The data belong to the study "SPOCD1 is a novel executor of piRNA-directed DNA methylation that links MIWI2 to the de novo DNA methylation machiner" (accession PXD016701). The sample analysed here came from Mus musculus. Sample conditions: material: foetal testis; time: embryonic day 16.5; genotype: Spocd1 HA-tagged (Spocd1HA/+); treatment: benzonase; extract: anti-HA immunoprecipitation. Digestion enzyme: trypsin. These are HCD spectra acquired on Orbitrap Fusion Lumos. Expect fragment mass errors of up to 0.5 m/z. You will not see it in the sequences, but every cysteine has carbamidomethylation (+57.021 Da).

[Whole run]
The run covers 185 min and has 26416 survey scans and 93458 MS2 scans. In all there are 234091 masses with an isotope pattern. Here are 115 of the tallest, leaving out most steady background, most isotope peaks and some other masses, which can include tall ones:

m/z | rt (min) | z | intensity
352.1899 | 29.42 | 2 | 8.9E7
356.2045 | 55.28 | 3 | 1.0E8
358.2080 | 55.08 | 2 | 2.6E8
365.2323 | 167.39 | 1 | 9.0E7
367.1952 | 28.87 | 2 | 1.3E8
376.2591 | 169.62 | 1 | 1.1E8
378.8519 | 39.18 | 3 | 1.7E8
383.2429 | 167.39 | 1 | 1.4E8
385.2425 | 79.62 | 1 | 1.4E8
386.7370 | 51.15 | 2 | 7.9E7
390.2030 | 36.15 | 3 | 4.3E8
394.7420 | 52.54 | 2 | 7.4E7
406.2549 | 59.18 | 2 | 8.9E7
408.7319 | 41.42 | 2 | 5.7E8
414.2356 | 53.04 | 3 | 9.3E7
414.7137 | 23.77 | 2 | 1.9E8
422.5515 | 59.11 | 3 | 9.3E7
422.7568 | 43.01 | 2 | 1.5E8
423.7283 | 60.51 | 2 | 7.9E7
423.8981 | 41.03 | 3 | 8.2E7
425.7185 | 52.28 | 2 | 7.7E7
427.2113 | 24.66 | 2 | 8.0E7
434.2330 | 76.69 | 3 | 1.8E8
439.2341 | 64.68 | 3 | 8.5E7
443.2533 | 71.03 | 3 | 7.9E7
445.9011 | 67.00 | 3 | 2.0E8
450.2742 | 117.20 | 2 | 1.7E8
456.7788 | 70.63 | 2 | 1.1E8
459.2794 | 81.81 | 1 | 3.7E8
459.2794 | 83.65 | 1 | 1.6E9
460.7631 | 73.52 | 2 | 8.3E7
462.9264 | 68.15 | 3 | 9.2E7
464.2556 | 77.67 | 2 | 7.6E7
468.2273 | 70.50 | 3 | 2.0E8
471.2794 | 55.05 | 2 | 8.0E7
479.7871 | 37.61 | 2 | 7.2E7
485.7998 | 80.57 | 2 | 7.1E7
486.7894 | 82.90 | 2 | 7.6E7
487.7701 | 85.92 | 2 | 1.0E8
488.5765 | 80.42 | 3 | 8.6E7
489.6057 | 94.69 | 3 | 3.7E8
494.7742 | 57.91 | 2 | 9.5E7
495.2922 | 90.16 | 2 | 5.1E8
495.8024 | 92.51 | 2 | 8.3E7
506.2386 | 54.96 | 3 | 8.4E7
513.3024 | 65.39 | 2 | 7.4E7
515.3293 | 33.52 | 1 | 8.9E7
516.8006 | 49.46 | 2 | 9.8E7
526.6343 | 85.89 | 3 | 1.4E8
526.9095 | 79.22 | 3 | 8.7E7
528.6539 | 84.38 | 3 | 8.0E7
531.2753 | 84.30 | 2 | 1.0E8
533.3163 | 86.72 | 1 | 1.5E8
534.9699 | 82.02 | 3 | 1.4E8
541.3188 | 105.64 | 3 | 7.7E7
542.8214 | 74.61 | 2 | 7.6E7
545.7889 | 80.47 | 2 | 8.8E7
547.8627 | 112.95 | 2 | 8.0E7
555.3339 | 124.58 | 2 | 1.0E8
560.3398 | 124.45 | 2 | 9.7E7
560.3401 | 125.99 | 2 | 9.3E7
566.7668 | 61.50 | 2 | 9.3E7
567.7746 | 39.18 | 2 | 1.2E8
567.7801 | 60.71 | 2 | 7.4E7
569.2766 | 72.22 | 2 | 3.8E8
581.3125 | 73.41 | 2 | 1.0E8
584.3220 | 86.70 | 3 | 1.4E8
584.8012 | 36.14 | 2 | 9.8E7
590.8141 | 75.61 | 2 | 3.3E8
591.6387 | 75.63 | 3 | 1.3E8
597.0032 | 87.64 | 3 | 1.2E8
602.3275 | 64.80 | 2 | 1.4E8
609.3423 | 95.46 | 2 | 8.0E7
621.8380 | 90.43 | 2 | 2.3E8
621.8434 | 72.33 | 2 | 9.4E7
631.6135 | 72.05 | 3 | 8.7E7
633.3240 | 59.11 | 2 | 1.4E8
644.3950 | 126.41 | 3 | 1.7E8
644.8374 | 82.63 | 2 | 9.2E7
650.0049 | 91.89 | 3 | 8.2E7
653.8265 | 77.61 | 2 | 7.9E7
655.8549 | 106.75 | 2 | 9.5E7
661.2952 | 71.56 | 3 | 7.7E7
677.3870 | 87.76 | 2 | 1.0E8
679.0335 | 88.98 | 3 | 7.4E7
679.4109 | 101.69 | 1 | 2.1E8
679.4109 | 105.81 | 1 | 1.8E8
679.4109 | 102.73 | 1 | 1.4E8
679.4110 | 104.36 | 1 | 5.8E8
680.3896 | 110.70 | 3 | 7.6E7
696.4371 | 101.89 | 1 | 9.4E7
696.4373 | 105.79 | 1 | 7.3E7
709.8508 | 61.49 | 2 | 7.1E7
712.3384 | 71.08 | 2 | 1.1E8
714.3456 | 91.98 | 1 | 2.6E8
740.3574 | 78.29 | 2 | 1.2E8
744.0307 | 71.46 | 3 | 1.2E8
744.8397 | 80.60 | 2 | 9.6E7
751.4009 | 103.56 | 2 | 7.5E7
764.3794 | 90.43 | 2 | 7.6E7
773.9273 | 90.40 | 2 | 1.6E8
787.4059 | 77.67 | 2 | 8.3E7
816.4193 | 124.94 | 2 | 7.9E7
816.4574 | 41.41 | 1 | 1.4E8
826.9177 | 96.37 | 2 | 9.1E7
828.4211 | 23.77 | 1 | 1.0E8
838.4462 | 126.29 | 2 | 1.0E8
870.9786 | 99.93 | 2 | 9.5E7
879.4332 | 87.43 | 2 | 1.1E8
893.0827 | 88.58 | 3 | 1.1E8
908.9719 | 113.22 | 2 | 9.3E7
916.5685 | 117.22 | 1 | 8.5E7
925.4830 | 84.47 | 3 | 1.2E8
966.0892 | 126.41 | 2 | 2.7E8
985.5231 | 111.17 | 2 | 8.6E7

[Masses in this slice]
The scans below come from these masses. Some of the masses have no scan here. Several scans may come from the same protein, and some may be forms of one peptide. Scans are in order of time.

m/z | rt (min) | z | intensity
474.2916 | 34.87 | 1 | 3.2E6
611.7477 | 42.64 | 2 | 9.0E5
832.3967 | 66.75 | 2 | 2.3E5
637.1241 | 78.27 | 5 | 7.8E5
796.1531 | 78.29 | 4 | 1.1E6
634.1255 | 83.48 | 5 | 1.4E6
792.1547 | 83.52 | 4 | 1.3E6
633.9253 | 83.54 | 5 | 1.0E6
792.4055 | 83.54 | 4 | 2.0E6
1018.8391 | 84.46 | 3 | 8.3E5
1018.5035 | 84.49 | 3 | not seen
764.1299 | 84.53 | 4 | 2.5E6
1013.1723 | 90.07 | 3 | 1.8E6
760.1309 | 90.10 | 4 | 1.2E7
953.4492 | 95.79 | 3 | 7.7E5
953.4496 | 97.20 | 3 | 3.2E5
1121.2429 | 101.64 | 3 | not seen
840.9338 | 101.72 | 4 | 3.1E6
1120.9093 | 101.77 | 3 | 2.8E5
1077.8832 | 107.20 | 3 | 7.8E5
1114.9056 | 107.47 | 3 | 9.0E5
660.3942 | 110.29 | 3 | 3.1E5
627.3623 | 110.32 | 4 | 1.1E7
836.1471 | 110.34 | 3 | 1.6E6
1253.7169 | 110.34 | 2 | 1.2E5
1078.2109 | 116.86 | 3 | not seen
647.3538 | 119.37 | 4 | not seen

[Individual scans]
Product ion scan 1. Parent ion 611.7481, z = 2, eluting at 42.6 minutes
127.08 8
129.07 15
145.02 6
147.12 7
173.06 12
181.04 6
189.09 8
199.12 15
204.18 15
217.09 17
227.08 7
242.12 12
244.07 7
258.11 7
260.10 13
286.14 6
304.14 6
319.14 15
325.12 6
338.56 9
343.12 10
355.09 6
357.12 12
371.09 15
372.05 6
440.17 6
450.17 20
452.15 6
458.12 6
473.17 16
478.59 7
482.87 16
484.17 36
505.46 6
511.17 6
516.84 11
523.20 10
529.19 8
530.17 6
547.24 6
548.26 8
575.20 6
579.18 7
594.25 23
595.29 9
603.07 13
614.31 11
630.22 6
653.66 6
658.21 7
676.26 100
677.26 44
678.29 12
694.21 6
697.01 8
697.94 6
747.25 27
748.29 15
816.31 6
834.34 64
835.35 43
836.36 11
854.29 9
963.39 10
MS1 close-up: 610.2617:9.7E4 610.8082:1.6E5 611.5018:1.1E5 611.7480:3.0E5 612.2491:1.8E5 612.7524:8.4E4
Top candidate: GDSESAPEMDGK [99%]
Ions assigned:
  676.26 y6
  834.34 y8
  677.26 y6 M+1
  835.35 y8 M+1
  747.25 y7
  450.17 y4
  748.29 y7 M+1
  204.18 y2
  319.14 y3
  371.09 b4-H2O
  129.07 y1-H2O
  260.10 b3
  242.12 b3-H2O
  173.06 b2
  516.84 y10-H2O^2
  963.39 y9
  338.56 y6^2
  529.19 b6-H2O
  147.12 y1
  658.21 y6-H2O
  579.18 y5
  816.31 y8-H2O
  145.02 a2
  547.24 b6
  458.12 b5-H2O

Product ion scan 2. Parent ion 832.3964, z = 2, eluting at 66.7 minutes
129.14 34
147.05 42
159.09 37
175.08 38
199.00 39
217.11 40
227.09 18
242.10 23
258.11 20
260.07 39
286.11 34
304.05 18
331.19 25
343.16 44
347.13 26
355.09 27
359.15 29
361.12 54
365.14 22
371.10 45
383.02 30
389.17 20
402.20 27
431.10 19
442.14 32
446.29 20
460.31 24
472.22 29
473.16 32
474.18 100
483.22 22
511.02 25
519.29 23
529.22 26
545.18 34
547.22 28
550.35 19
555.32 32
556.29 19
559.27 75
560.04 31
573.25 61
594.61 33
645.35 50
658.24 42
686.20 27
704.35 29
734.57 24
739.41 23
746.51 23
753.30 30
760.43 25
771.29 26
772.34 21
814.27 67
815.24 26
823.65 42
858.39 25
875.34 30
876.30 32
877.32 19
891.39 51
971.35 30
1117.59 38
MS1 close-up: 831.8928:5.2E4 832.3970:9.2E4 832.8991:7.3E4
Compared with scan 1, this peptide measures about 441.30 Da heavier. Recurring here: that scan's b6 and y1. Shifted by that mass, divided by the ion's charge: that scan's y2 to 645.35 (y6 here), y3 to 760.43 (y7 here), y4 to 891.39 (y8 here), y6 to 1117.59 (y10 here), y6^2 to 559.27 (y10^2 here).
Top candidate: GDSESAPEMDGKLSLK [99%]
Ions assigned:
  559.27 y10^2
  891.39 y8
  645.35 y6
  371.10 b4-H2O
  147.05 y1
  823.65 parent-H2O^2
  260.07 b3 or y2
  1117.59 y10
  129.14 y1-H2O
  547.22 b6
  529.22 b6-H2O
  347.13 y3
  760.43 y7
  460.31 y4
  746.51 y14^2
  242.10 y2-H2O or b3-H2O
  389.17 b4
  446.29 y8^2
  550.35 y10-H2O^2

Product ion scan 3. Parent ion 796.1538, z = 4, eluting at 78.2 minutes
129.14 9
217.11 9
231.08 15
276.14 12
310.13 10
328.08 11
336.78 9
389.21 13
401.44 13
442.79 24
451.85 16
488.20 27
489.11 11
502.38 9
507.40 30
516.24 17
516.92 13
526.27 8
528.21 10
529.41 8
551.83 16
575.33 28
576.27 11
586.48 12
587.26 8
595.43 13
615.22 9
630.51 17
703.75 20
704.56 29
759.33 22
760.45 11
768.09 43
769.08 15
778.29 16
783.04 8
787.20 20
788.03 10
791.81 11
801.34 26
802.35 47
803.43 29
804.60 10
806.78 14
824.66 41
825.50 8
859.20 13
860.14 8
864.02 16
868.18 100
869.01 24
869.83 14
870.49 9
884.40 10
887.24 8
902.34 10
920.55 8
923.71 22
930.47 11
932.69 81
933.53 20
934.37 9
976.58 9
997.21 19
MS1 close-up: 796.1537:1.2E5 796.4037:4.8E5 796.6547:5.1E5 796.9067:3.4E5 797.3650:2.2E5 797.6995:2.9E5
Top candidate: M(ox)KLVSPETEASEESLQFSLEKPTTAERK [99%]
Ions assigned:
  868.18 y15^2
  932.69 y16^2
  802.35 y7
  768.09 b14^2 or y13^2
  824.66 y14^2 or b15^2
  803.43 y7 M+1
  575.33 b5
  488.20 b4
  801.34 b7
  997.21 y17^2
  516.24 b9^2
  630.51 y11^2
  551.83 b10^2
  451.85 b8^2
  389.21 b3
  595.43 b11^2
  276.14 b2
  930.47 y8
  576.27 b5 M+1
  489.11 b4 M+1
  791.81 parent-H2O^4
  902.34 b8
  884.40 b8-H2O
  336.78 b6^2

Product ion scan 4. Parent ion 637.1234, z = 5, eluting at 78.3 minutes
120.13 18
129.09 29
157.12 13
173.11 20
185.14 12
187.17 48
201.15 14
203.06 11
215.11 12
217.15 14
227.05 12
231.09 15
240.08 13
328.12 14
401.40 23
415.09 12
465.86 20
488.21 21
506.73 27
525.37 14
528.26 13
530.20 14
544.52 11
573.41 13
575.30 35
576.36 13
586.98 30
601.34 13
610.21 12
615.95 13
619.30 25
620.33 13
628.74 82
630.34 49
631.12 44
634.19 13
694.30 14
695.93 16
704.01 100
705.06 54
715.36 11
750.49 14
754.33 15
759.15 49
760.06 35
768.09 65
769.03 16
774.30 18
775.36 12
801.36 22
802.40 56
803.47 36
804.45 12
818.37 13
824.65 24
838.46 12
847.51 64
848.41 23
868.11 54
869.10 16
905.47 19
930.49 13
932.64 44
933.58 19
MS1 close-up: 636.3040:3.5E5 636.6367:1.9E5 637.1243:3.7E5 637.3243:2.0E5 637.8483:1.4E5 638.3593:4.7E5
The same neutral mass as scan 3, in a different charge state and at about the same time. Recurring here: that scan's b4, b5, b7, y7, y8, y11^2, y15^2 and y16^2.
Top candidate: M(ox)KLVSPETEASEESLQFSLEKPTTAERK [99%]
Ions assigned:
  704.01 y12^2
  768.09 b14^2 or y13^2
  802.40 y7
  868.11 y15^2
  630.34 y11^2
  932.64 y16^2
  803.47 y7 M+1
  575.30 b5
  586.98 y10^2
  129.09 y1-H2O
  824.65 y14^2 or b15^2
  401.40 b7^2
  801.36 b7
  488.21 b4
  465.86 y8^2
  120.13 Imm-F
  530.20 y9^2
  576.36 b5 M+1
  930.49 y8

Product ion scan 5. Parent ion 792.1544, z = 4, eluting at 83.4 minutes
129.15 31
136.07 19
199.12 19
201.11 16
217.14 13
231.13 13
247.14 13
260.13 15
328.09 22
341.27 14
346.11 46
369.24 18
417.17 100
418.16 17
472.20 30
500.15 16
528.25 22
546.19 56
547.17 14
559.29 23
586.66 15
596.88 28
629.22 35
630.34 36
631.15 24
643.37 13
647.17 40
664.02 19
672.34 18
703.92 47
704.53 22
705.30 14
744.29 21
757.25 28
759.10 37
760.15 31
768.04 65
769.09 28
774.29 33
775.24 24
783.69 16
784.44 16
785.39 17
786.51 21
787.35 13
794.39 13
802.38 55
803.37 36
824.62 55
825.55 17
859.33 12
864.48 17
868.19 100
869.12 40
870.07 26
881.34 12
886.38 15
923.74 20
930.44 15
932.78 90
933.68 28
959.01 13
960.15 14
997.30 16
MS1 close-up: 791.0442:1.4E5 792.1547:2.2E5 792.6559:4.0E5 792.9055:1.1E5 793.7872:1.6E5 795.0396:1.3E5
Relative to scan 4, the neutral mass is about 15.99 Da lighter. Shared peaks include scan 4's y7, y8, y11^2, y12^2, y15^2 and y16^2. Shifted by that mass: scan 4's b4 to 472.20, b5 to 559.29, b7 to 785.39.
Top candidate: MKLVSPETEASEESLQFSLEKPTTAERK [99%]
Ions assigned:
  868.19 y15^2
  932.78 y16^2
  768.04 y13^2
  802.38 y7
  824.62 y14^2
  703.92 y12^2
  630.34 y11^2
  803.37 y7 M+1
  129.15 y1-H2O
  472.20 b4
  559.29 b5
  785.39 b7
  997.30 y17^2 or b18^2
  260.13 b2
  886.38 b8
  930.44 y8

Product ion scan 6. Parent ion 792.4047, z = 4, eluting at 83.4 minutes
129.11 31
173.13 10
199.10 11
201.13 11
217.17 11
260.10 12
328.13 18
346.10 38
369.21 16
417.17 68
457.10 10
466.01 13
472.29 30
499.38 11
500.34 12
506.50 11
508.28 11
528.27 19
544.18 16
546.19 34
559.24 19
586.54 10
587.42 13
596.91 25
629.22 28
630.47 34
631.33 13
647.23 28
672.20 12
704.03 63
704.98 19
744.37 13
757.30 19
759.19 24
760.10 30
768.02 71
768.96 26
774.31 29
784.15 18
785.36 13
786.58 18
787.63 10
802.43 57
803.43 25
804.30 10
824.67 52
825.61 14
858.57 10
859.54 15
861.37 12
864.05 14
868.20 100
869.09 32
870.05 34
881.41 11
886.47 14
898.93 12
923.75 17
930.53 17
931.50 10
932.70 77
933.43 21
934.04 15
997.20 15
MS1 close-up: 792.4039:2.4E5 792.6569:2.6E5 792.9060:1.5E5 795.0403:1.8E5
Top candidate: MKLVSPETEASEESLQFSLEKPTTAERK at M+1 [99%]
Ions assigned:
  868.20 y15^2
  932.70 y16^2
  768.02 y13^2
  704.03 y12^2
  802.43 y7
  824.67 y14^2
  870.05 y23^3
  630.47 y11^2
  129.11 y1-H2O
  472.29 b4
  760.10 b14^2
  803.43 y7 M+1
  559.24 b5
  930.53 y8
  997.20 y17^2
  886.47 b8
  466.01 y8^2
  260.10 b2
  898.93 y24^3
  508.28 b9^2
  931.50 y8 M+1

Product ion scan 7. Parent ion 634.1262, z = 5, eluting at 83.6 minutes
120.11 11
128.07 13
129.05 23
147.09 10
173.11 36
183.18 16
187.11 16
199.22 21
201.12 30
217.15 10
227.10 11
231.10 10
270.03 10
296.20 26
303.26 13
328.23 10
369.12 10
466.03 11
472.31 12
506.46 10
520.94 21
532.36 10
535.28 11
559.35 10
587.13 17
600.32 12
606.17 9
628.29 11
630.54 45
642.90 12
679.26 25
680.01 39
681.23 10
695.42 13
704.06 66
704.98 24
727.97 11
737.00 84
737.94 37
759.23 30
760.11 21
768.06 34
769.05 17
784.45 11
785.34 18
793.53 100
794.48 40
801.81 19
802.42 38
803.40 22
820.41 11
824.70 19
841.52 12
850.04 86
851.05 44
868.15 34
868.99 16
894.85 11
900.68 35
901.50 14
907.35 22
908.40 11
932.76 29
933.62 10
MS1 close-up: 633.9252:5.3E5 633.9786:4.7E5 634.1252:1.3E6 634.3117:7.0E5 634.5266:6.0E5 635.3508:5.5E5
Top candidate: MKLVSPETEASEESLQFSLEKPTTAERK at M+1 [99%]
Ions assigned:
  704.06 y12^2
  802.42 y7
  768.06 y13^2
  868.15 y15^2
  932.76 y16^2
  129.05 y1-H2O
  803.40 y7 M+1
  824.70 y14^2
  785.34 b7
  187.11 b3^2
  303.26 y2
  472.31 b4
  120.11 Imm-F
  784.45 y7-H2O
  559.35 b5
  147.09 y1

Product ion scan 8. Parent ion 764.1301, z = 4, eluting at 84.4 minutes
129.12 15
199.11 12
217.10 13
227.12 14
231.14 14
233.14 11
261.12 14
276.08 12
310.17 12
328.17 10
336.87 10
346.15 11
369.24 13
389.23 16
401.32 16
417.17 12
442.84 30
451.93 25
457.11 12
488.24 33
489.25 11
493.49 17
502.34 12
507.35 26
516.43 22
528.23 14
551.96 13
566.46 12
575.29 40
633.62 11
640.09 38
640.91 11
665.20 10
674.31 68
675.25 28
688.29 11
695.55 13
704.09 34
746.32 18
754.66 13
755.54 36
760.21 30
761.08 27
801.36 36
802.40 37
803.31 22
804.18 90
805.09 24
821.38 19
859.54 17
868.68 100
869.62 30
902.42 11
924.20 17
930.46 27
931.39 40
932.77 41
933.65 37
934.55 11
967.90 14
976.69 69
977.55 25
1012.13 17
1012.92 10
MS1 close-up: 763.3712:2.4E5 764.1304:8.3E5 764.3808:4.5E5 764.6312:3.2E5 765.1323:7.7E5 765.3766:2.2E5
Relative to scan 4, this peptide measures about 128.09 Da lighter. The peaks in common include that scan's b4, b5, b7 and b7^2. Shifted by that mass, divided by the ion's charge: that scan's y7 to 674.31 (y6 here), y8 to 802.40 (y7 here), y11^2 to 566.46 (y10^2 here), y12^2 to 640.09 (y11^2 here), y15^2 to 804.18 (y14^2 here).
Top candidate: M(ox)KLVSPETEASEESLQFSLEKPTTAER [99%]
Ions assigned:
  868.68 y15^2
  804.18 y14^2
  976.69 y17^2
  674.31 y6
  932.77 y16^2
  931.39 y8
  575.29 b5
  640.09 y11^2
  802.40 y7
  801.36 b7
  704.09 y12^2
  488.24 b4
  675.25 y6 M+1
  451.93 b8^2
  516.43 b9^2
  803.31 y7 M+1
  1012.13 y18^2
  401.32 b7^2
  389.23 b3
  551.96 b10^2
  566.46 y10^2
  276.08 b2
  902.42 b8
  489.25 b4 M+1
  336.87 b6^2

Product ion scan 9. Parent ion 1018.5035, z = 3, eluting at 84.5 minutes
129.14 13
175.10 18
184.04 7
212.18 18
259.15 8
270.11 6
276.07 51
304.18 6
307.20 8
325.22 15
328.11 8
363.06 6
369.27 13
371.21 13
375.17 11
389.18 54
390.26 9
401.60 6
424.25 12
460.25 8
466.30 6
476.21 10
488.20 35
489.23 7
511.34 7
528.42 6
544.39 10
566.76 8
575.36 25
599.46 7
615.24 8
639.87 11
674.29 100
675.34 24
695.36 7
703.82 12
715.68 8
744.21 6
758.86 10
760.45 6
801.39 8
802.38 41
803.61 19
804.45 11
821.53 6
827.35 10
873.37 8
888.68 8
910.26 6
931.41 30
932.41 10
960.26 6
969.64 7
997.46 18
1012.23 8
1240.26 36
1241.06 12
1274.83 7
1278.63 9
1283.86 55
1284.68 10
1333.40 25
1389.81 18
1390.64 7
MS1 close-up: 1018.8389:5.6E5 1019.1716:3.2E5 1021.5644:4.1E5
The same neutral mass as scan 8, at another charge and at about the same time. Recurring here: scan 8's b7, y6, y7, y8, y10^2, y11^2, y12^2 and y18^2.
Top candidate: M(ox)KLVSPETEASEESLQFSLEKPTTAER [99%]
Ions assigned:
  674.29 y6
  1283.86 y23^2
  389.18 b3
  276.07 b2
  802.38 y7
  1240.26 y22^2
  488.20 b4
  931.41 y8
  1333.40 y24^2
  575.36 b5
  675.34 y6 M+1
  175.10 y1
  1389.81 y25^2
  371.21 b3-H2O
  703.82 y12^2
  639.87 y11^2
  375.17 y3
  932.41 y8 M+1
  758.86 b14-H2O^2
  827.35 y22^3
  476.21 y4
  1278.63 y11
  390.26 b3 M+1
  460.25 a4
  801.39 b7
  566.76 y10^2
  1012.23 y18^2
  259.15 b2-NH3
  969.64 y26^3
  489.23 b4 M+1
  760.45 y13^2
  304.18 y2
  466.30 y8^2

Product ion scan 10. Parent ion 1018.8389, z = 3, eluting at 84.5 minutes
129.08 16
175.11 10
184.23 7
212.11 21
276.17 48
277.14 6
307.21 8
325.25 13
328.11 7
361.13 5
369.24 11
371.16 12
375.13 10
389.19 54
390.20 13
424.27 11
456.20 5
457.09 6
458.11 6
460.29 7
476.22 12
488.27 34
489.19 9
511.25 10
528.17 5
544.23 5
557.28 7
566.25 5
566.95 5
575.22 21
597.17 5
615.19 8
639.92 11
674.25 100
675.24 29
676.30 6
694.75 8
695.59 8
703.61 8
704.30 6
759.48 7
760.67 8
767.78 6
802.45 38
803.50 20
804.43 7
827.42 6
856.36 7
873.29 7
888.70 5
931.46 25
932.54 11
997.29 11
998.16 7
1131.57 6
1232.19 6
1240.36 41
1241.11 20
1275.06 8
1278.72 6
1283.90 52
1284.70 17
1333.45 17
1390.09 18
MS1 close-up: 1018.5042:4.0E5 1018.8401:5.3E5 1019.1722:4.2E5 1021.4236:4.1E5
Top candidate: M(ox)KLVSPETEASEESLQFSLEKPTTAER at M+1 [98%]
Ions assigned:
  674.25 y6
  389.19 b3
  1283.90 y23^2
  276.17 b2
  1240.36 y22^2
  802.45 y7
  488.27 b4
  675.24 y6 M+1
  931.46 y8
  575.22 b5
  803.50 y7 M+1
  1390.09 y25^2
  1333.45 y24^2
  390.20 b3 M+1
  476.22 y4
  371.16 b3-H2O
  639.92 y11^2
  932.54 y8 M+1
  175.11 y1
  375.13 y3
  489.19 b4 M+1
  760.67 y13^2
  460.29 a4
  557.28 b5-H2O
  1278.72 y11
  1131.57 y10
  767.78 b14^2
  566.25 y10^2
  361.13 a3

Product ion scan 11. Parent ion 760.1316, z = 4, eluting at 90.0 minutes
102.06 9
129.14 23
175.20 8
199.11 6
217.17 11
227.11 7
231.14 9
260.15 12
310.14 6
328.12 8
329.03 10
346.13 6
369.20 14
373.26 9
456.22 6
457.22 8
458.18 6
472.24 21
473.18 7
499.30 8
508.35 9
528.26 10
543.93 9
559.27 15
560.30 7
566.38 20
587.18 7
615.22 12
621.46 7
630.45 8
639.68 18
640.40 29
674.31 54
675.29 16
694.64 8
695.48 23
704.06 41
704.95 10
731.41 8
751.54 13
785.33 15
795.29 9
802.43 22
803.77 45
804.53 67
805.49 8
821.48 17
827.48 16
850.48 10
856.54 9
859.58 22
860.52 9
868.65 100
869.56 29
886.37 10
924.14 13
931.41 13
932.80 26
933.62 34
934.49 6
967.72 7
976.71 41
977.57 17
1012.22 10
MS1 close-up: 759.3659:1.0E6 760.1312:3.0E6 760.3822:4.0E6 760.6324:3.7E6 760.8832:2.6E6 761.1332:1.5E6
Against scan 9, this peptide measures about 15.99 Da lighter. The peaks in common include that scan's y1, y6, y7, y8, y10^2, y12^2 and y18^2. Moved by the same mass: that scan's b2 to 260.15, b3 to 373.26, b4 to 472.24, b5 to 559.27, b7 to 785.33.
Top candidate: MKLVSPETEASEESLQFSLEKPTTAER [99%]
Ions assigned:
  868.65 y15^2
  674.31 y6
  803.77 y14^2
  976.71 y17^2
  704.06 y12^2
  932.80 y16^2
  802.43 y7
  859.58 y15-H2O^2
  472.24 b4
  566.38 y10^2
  675.29 y6 M+1
  559.27 b5
  785.33 b7
  931.41 y8
  260.15 b2
  1012.22 y18^2
  886.37 b8
  543.93 b10^2
  373.26 b3
  508.35 b9^2
  175.20 y1
  473.18 b4 M+1
  587.18 b11^2

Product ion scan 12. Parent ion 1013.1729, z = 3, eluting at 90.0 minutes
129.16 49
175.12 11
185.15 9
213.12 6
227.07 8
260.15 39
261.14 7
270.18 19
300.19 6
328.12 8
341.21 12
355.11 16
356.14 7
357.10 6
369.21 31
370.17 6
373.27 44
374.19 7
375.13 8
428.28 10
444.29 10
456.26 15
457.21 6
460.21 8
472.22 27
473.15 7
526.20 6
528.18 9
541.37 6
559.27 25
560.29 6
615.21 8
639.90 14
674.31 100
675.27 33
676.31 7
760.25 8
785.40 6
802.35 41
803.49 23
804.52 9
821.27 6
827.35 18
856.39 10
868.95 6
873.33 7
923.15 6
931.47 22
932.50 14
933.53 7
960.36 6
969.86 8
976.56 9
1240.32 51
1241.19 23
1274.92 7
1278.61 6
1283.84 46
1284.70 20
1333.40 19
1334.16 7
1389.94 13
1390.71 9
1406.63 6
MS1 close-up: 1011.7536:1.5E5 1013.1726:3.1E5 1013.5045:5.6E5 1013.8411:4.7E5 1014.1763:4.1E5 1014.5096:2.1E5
The same neutral mass as scan 11, at another charge and at about the same time. The peaks in common include that scan's b3, b4, b5, y1, y6, y7, y8 and y17^2.
Top candidate: MKLVSPETEASEESLQFSLEKPTTAER [99%]
Ions assigned:
  674.31 y6
  1240.32 y22^2
  1283.84 y23^2
  373.27 b3
  802.35 y7
  260.15 b2
  675.27 y6 M+1
  472.22 b4
  559.27 b5
  803.49 y7 M+1
  931.47 y8
  1333.40 y24^2
  827.35 y22^3
  355.11 b3-H2O
  639.90 y11^2
  932.50 y8 M+1
  1389.94 y25^2
  175.12 y1
  856.39 y23^3
  976.56 y17^2
  969.86 y26^3
  375.13 y3
  473.15 b4 M+1
  374.19 b3 M+1
  1278.61 y11
  541.37 b5-H2O
  1406.63 y12

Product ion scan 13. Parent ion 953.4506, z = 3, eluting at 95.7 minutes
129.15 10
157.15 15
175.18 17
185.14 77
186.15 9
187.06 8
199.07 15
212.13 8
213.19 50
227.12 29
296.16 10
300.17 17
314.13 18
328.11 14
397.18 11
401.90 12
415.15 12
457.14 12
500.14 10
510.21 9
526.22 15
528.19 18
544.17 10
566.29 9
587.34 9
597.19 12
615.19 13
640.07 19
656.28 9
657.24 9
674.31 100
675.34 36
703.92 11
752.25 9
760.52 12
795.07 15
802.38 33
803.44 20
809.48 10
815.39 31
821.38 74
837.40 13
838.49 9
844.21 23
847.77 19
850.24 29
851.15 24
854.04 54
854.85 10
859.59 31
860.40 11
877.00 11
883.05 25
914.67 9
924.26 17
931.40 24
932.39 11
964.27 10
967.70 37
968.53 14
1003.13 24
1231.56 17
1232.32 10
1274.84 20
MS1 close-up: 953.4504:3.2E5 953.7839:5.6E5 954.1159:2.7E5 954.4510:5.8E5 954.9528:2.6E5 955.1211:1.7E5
Compared with scan 12, the neutral mass is about 179.17 Da lighter. The peaks in common include that scan's y1, y6, y7 and y8.
Top candidate: LVSPETEASEES(ph)LQFSLEKPTTAER [90%]
Ions assigned:
  674.31 y6
  185.14 a2
  821.38 y21^3 or y22-H3PO4^3
  854.04 y22^3
  213.19 b2
  967.70 y17-H3PO4^2
  675.34 y6 M+1
  802.38 y7
  859.59 y15-H3PO4^2
  815.39 b15-H3PO4^2
  931.40 y8
  1003.13 y18-H3PO4^2
  844.21 y14^2
  803.44 y7 M+1
  300.17 b3
  175.18 y1
  1231.56 y21^2
  795.07 y14-H3PO4^2
  526.22 b5
  760.52 y13^2
  401.90 y7^2
  932.39 y8 M+1
  703.92 y12^2
  397.18 b4
  566.29 y10^2
  656.28 y6-H2O

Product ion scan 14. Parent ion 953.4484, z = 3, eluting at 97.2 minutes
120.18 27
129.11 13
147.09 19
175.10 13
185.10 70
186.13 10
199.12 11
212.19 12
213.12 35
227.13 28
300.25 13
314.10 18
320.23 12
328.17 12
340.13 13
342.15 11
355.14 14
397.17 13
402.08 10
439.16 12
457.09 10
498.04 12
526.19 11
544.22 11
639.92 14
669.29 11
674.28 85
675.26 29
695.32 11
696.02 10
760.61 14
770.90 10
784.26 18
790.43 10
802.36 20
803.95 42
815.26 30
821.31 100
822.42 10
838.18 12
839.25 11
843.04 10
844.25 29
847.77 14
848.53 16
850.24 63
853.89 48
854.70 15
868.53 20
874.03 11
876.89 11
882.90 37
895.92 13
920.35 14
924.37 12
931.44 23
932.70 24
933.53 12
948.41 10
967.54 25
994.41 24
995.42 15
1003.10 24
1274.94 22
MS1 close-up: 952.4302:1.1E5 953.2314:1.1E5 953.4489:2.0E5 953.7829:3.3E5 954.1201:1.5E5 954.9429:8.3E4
The same precursor as scan 13. A modification may sit on another residue here, which would move the fragments between the two sites. Recurring here: that scan's b4, b5, y1, y6, y7, y8, y13^2 and y22^3.
Top candidate: LVSPETEAS(ph)EESLQFSLEKPTTAER [90%]
Ions assigned:
  821.31 y21^3 or y22-H3PO4^3
  674.28 y6
  185.10 a2
  850.24 y23-H3PO4^3
  853.89 y22^3
  803.95 y14^2
  882.90 y23^3
  213.12 b2
  675.26 y6 M+1
  120.18 Imm-F
  967.54 y17-H3PO4^2
  1003.10 y18-H3PO4^2
  994.41 b9
  931.44 y8
  802.36 y7
  868.53 y15^2
  995.42 b9 M+1
  760.61 y13^2
  639.92 y11^2
  300.25 b3
  397.17 b4
  175.10 y1
  526.19 b5

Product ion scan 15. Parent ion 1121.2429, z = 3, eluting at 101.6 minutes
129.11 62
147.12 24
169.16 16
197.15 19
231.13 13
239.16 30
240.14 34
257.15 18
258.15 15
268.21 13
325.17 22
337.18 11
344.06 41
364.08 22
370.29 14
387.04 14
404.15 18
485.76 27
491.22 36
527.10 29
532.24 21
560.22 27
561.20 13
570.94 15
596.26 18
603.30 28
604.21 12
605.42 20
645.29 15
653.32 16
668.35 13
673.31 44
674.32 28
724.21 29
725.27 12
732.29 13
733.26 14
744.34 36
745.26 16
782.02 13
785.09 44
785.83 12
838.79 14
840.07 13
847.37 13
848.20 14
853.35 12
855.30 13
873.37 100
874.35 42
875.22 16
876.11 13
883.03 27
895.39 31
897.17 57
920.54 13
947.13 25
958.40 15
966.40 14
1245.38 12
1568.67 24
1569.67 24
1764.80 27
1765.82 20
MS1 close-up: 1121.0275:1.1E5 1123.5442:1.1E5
Top candidate: KN(deam)GSTAIAEPVASLQKPVPVFGCIYEAQQEK at M+1 [90%]
Ions assigned:
  873.37 b9
  129.11 y1-H2O
  897.17 b18^2
  673.31 b7
  785.09 b23^3 or y13^2
  874.35 b9 M+1
  744.34 b8
  895.39 y7
  603.30 y5
  560.22 b6
  1764.80 y15
  485.76 b10^2
  883.03 y15^2
  947.13 y16^2
  147.12 y1
  1569.67 y13 M+1
  1568.67 y13
  532.24 y4
  1765.82 y15 M+1
  404.15 y3
  745.26 b8 M+1
  958.40 y26^3
  570.94 b12^2
  645.29 a7
  847.37 b17^2
  561.20 b6 M+1
  855.30 b9-H2O
  732.29 y6
  604.21 y5 M+1
  337.18 b7^2

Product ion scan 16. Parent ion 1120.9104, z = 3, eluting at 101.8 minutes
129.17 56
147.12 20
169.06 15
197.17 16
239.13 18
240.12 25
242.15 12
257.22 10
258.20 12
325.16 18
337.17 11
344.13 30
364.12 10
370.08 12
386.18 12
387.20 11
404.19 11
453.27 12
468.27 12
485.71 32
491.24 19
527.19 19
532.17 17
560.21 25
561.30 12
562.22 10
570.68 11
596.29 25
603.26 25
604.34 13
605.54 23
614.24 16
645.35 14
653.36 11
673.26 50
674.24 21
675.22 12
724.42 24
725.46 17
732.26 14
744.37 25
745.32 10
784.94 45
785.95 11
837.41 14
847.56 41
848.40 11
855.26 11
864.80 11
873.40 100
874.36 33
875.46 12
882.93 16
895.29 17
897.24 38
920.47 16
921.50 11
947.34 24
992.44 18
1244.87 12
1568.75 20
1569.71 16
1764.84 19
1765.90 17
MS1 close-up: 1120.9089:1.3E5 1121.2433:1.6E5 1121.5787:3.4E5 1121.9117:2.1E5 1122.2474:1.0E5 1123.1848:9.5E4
Top candidate: KN(deam)GSTAIAEPVASLQKPVPVFGCIYEAQQEK [90%]
Ions assigned:
  873.40 b9
  129.17 y1-H2O
  673.26 b7
  784.94 y13^2
  847.56 b17^2
  897.24 b18^2
  874.36 b9 M+1
  485.71 b10^2
  560.21 b6
  744.37 b8
  603.26 y5
  947.34 y16^2
  674.24 b7 M+1
  1568.75 y13
  147.12 y1
  1764.84 y15
  895.29 y7
  1765.90 y15 M+1
  532.17 y4
  1569.71 y13 M+1
  920.47 b26^3
  614.24 b13^2
  882.93 y15^2
  732.26 y6
  645.35 a7
  604.34 y5 M+1
  561.30 b6 M+1
  1244.87 y22^2
  386.18 y3-H2O
  370.08 b4-H2O
  337.17 b7^2
  404.19 y3
  570.68 b12^2
  745.32 b8 M+1

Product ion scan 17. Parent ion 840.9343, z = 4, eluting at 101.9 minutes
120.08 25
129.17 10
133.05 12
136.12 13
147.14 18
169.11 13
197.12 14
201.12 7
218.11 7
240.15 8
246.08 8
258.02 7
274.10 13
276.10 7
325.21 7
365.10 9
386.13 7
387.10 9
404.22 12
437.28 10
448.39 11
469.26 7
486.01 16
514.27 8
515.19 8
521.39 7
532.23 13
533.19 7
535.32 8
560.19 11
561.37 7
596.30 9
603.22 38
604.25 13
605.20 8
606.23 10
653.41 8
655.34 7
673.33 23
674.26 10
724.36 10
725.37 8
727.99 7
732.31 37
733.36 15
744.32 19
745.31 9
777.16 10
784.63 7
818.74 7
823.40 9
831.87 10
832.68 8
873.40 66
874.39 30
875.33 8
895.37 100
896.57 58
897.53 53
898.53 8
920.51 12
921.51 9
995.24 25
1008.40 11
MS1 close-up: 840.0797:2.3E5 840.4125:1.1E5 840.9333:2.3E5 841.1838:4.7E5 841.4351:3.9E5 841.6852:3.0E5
The same neutral mass as scan 16, in a different charge state and at about the same time. The peaks in common include scan 16's b8, b9, y1, y3, y4, y5, y6 and y7.
Top candidate: KN(deam)GSTAIAEPVASLQKPVPVFGCIYEAQQEK [90%]
Ions assigned:
  895.37 y7
  873.40 b9
  896.57 y7 M+1
  603.22 y5
  732.31 y6
  874.39 b9 M+1
  120.08 Imm-F
  995.24 b20^2
  673.33 b7
  744.32 b8
  147.14 y1
  733.36 y6 M+1
  604.25 y5 M+1
  136.12 Imm-Y
  532.23 y4
  404.22 y3
  448.39 y7^2
  1008.40 y8
  560.19 b6
  674.26 b7 M+1
  437.28 b9^2
  745.31 b8 M+1
  535.32 b11^2
  515.19 y4-NH3
  514.27 y4-H2O
  386.13 y3-H2O
  655.34 b7-H2O
  258.02 y2-H2O
  276.10 y2

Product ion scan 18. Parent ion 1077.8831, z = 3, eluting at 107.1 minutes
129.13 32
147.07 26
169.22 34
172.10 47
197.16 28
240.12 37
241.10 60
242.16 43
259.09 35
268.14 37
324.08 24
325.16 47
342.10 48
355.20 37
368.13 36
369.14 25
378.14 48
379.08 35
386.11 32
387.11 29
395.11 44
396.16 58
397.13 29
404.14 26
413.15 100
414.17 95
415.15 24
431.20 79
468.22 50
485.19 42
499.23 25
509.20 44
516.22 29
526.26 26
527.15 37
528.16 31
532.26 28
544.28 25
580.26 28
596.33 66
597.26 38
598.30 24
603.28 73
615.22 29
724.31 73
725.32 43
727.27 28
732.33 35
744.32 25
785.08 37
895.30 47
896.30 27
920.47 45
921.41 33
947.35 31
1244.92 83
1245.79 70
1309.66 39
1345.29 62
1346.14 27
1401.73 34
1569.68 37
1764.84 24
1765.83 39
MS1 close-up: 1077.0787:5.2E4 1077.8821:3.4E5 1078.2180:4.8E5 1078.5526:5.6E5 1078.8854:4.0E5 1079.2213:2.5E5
Relative to scan 17, the neutral mass is about 129.08 Da lighter. Shared peaks include scan 17's y1, y3, y4, y5, y6 and y7. Moved by the same mass: that scan's b6 to 431.20 (b5 here), b7 to 544.28 (b6 here), b8 to 615.22 (b7 here), b9 to 744.32 (b8 here).
Top candidate: NGSTAIAEPVASLQKPVPVFGCIYEAQQEK [99%]
Ions assigned:
  413.15 b5-H2O
  1244.92 y22^2
  431.20 b5
  603.28 y5
  241.10 b3-H2O
  342.10 b4-H2O
  895.30 y7
  172.10 b2
  1309.66 y23^2
  785.08 y13^2
  732.33 y6
  259.09 b3
  129.13 y1-H2O
  947.35 y16^2
  615.22 b7
  516.22 a6
  532.26 y4
  727.27 b8-NH3
  896.30 y7 M+1
  147.07 y1
  526.26 b6-H2O
  404.14 y3
  744.32 b8
  544.28 b6
  1764.84 y15

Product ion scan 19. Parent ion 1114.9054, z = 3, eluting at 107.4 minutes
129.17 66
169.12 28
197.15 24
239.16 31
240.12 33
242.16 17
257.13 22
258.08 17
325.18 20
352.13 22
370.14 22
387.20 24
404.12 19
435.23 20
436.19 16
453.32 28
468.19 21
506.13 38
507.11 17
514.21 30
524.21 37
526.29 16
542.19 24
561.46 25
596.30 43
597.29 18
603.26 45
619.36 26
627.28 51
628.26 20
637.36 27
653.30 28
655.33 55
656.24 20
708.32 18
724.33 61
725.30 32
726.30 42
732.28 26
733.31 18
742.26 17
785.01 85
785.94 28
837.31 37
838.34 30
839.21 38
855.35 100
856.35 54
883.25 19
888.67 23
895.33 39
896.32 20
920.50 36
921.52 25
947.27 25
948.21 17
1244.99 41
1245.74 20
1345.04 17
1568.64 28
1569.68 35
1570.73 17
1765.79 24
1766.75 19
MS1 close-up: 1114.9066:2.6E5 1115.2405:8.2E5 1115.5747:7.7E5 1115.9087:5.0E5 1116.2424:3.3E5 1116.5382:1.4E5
Relative to scan 17, the neutral mass is about 18.01 Da lighter. The peaks in common include scan 17's y3, y5, y6 and y7. Shifted by that mass, divided by the ion's charge: scan 17's b6 to 542.19, b7 to 655.33, b8 to 726.30, b9 to 855.35, b11^2 to 526.29.
Top candidate: KN(-nh3)GSTAIAEPVASLQKPVPVFGCIYEAQQEK [65%]
Ions assigned:
  855.35 b9
  785.01 y13^2
  655.33 b7
  856.35 b9 M+1
  627.28 a7
  603.26 y5
  726.30 b8
  1244.99 y22^2
  895.33 y7
  837.31 b9-H2O
  524.21 b6-H2O
  1569.68 y13 M+1
  514.21 y4-H2O or a6
  1568.64 y13
  637.36 b7-H2O
  732.28 y6
  947.27 y16^2
  387.20 y3-NH3
  542.19 b6
  370.14 b4
  352.13 b4-H2O
  896.32 y7 M+1
  656.24 b7 M+1
  404.12 y3
  883.25 y15^2
  708.32 b8-H2O
  1345.04 y24^2
  526.29 b11^2

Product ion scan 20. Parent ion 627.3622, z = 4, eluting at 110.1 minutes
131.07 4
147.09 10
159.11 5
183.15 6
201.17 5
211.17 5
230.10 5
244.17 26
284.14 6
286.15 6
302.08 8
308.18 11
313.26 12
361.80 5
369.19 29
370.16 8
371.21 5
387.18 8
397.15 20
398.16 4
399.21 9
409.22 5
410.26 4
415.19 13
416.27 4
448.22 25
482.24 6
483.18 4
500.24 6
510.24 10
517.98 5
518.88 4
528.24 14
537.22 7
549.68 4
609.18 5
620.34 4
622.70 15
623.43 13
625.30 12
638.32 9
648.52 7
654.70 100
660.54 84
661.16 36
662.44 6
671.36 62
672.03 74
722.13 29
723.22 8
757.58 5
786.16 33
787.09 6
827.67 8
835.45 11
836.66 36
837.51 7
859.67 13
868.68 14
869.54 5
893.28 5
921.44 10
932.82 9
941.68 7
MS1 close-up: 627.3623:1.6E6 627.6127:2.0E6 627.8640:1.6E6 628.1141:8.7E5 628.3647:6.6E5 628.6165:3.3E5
Top candidate: EGDIIPPLTGATPPLIGHLKLEPK [99%]
Ions assigned:
  660.54 y19^3
  671.36 y12^2
  836.66 y16^2
  786.16 y15^2
  722.13 y13^2
  244.17 y2
  448.22 y12^3
  397.15 b4-H2O
  528.24 b5
  415.19 b4
  313.26 b6^2
  625.30 b6
  835.45 b8
  147.09 y1
  921.44 y8
  510.24 b5-H2O
  302.08 b3
  387.18 a4
  941.68 y18^2
  500.24 a5
  284.14 b3-H2O
  757.58 y14^2
  159.11 a2
  398.16 b4-H2O M+1
  416.27 b4 M+1

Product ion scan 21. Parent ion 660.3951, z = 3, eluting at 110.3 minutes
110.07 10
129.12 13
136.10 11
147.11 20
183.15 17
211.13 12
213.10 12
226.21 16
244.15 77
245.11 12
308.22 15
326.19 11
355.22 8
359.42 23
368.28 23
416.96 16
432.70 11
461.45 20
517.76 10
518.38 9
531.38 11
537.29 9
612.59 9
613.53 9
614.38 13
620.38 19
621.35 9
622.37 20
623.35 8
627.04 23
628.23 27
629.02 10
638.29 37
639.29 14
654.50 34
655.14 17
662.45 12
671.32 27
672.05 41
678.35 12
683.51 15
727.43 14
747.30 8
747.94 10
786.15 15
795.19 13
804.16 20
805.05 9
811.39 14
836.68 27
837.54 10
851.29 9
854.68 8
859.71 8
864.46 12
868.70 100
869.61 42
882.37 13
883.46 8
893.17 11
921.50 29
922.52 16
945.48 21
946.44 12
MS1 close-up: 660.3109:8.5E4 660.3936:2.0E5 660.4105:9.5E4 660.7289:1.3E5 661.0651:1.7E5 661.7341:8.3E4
Against scan 20, this peptide measures about 527.26 Da lighter. The two peak together, so the shorter may have broken off the longer in the ion source. Recurring here: that scan's y1, y2, y8, y12^2, y15^2 and y16^2. Shifted by that mass: that scan's b8 to 308.22 (b3 here).
Top candidate: PPLTGATPPLIGHLKLEPK [99%]
Ions assigned:
  868.70 b17^2
  244.15 y2
  638.29 b7
  654.50 parent-H2O^3
  921.50 y8
  836.68 y16^2
  671.32 y12^2
  627.04 b13^2
  945.48 b10
  804.16 b16^2
  147.11 y1
  461.45 y8^2
  416.96 b9^2
  922.52 y8 M+1
  786.15 y15^2
  308.22 b3
  683.51 b14^2
  727.43 y6
  639.29 b7 M+1
  614.38 y5
  946.44 b10 M+1
  864.46 y7
  432.70 y7^2
  893.17 y17^2
  110.07 Imm-H
  747.94 b15^2
  517.76 y9^2
  537.29 b6

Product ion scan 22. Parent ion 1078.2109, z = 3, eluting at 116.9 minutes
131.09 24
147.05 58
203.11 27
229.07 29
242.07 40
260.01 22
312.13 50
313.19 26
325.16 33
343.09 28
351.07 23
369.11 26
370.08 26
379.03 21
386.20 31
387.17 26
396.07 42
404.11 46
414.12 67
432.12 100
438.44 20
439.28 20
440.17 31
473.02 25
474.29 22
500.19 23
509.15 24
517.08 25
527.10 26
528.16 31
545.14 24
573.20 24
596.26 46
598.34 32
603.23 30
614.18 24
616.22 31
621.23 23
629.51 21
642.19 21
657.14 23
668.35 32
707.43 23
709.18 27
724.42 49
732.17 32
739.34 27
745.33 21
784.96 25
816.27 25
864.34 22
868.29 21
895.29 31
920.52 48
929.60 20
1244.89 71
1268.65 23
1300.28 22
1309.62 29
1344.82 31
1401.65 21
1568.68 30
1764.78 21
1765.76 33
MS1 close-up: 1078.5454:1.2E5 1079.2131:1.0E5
Relative to scan 18, the neutral mass is about 0.98 Da heavier. Recurring here: scan 18's y3, y5, y6, y7, y13^2, y15, y22^2 and y23^2.
Top candidate: N(deam)GSTAIAEPVASLQKPVPVFGCIYEAQQEK [90%]
Ions assigned:
  432.12 b5
  1244.89 y22^2
  414.12 b5-H2O
  147.05 y1
  404.11 y3
  242.07 b3-H2O
  732.17 y6
  895.29 y7
  1344.82 y24^2
  528.16 b6-NH3
  616.22 b7
  603.23 y5
  1568.68 y13
  1309.62 y23^2
  343.09 b4-H2O
  527.10 b6-H2O
  784.96 y13^2
  545.14 b6
  260.01 b3
  1300.28 y23-H2O^2
  745.33 b8
  1764.78 y15
  1401.65 y25^2

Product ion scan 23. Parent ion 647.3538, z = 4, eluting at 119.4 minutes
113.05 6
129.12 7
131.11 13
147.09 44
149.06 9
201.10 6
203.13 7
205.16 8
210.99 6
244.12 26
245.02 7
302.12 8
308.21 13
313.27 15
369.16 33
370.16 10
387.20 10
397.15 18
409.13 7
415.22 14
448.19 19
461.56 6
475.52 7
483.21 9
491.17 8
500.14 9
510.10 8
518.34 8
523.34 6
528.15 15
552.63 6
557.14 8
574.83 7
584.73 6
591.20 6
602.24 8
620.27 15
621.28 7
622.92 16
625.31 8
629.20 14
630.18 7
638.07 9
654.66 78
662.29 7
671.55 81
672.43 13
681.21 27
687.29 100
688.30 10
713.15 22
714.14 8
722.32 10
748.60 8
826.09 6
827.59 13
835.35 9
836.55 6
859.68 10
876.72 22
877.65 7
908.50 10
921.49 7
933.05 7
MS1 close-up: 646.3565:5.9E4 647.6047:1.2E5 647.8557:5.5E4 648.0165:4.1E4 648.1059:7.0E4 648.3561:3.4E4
Relative to scan 20, this peptide measures about 79.97 Da heavier. Recurring here: scan 20's b4, b5, b6, b6^2, b8, y1, y2 and y8. Shifted by that mass, divided by the ion's charge: that scan's y15^2 to 826.09, y16^2 to 876.72, y19^3 to 687.29.
Top candidate: EGDIIPPLTGAT(ph)PPLIGHLKLEPK [95%]
Ions assigned:
  687.29 y19^3
  671.55 y12^2 or b14-H3PO4^2
  654.66 y18^3 or y19-H3PO4^3
  147.09 y1
  244.12 y2
  876.72 y16^2
  713.15 y13-H3PO4^2
  397.15 b4-H2O
  313.27 b6^2
  528.15 b5
  415.22 b4
  827.59 y16-H3PO4^2
  722.32 b7
  908.50 a9
  387.20 a4
  835.35 b8
  302.12 b3
  748.60 y14-H3PO4^2
  625.31 b6
  129.12 y1-H2O
  921.49 y8
  826.09 y15^2

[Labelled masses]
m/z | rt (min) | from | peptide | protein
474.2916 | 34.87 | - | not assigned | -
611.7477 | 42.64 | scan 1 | GDSESAPEMDGK | Tp53bp1
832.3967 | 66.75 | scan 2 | GDSESAPEMDGKLSLK | Tp53bp1
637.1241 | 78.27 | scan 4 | M(ox)KLVSPETEASEESLQFSLEKPTTAERK | Tp53bp1
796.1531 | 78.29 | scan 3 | M(ox)KLVSPETEASEESLQFSLEKPTTAERK | Tp53bp1
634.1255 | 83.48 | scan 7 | MKLVSPETEASEESLQFSLEKPTTAERK at M+1 | Tp53bp1
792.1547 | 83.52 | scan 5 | MKLVSPETEASEESLQFSLEKPTTAERK | Tp53bp1
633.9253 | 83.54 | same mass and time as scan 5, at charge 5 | MKLVSPETEASEESLQFSLEKPTTAERK | Tp53bp1
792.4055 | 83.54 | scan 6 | MKLVSPETEASEESLQFSLEKPTTAERK at M+1 | Tp53bp1
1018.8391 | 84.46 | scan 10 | M(ox)KLVSPETEASEESLQFSLEKPTTAER at M+1 | Tp53bp1
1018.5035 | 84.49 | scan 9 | M(ox)KLVSPETEASEESLQFSLEKPTTAER | Tp53bp1
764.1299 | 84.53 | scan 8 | M(ox)KLVSPETEASEESLQFSLEKPTTAER | Tp53bp1
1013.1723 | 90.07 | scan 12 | MKLVSPETEASEESLQFSLEKPTTAER | Tp53bp1
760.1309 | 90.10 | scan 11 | MKLVSPETEASEESLQFSLEKPTTAER | Tp53bp1
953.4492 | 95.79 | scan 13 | LVSPETEASEES(ph)LQFSLEKPTTAER | Tp53bp1
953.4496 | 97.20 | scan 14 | LVSPETEAS(ph)EESLQFSLEKPTTAER | Tp53bp1
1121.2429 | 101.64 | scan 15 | KN(deam)GSTAIAEPVASLQKPVPVFGCIYEAQQEK at M+1 | Tp53bp1
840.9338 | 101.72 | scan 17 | KN(deam)GSTAIAEPVASLQKPVPVFGCIYEAQQEK | Tp53bp1
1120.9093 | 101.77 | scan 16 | KN(deam)GSTAIAEPVASLQKPVPVFGCIYEAQQEK | Tp53bp1
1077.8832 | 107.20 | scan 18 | NGSTAIAEPVASLQKPVPVFGCIYEAQQEK | Tp53bp1
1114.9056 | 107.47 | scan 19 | KN(-nh3)GSTAIAEPVASLQKPVPVFGCIYEAQQEK (uncertain) | Tp53bp1, if the peptide is right
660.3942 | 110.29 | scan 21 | PPLTGATPPLIGHLKLEPK | Tp53bp1
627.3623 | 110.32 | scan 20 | EGDIIPPLTGATPPLIGHLKLEPK | Tp53bp1
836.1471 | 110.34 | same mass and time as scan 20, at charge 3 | EGDIIPPLTGATPPLIGHLKLEPK | Tp53bp1
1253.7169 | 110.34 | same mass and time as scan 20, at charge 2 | EGDIIPPLTGATPPLIGHLKLEPK | Tp53bp1
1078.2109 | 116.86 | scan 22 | N(deam)GSTAIAEPVASLQKPVPVFGCIYEAQQEK | Tp53bp1
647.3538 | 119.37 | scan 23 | EGDIIPPLTGAT(ph)PPLIGHLKLEPK | Tp53bp1

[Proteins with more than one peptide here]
- Scans 1, 2, 3, 4, 5, 6, 7, 8, 9, 10, 11, 12, 13, 14, 15, 16, 17, 18, 20, 21, 22 and 23: 9 peptides of TP53-binding protein 1 (Tp53bp1, P70399). These scans cover residues 901-924 and 963-1036 of its 1969 residues. Scan 19 may belong here too.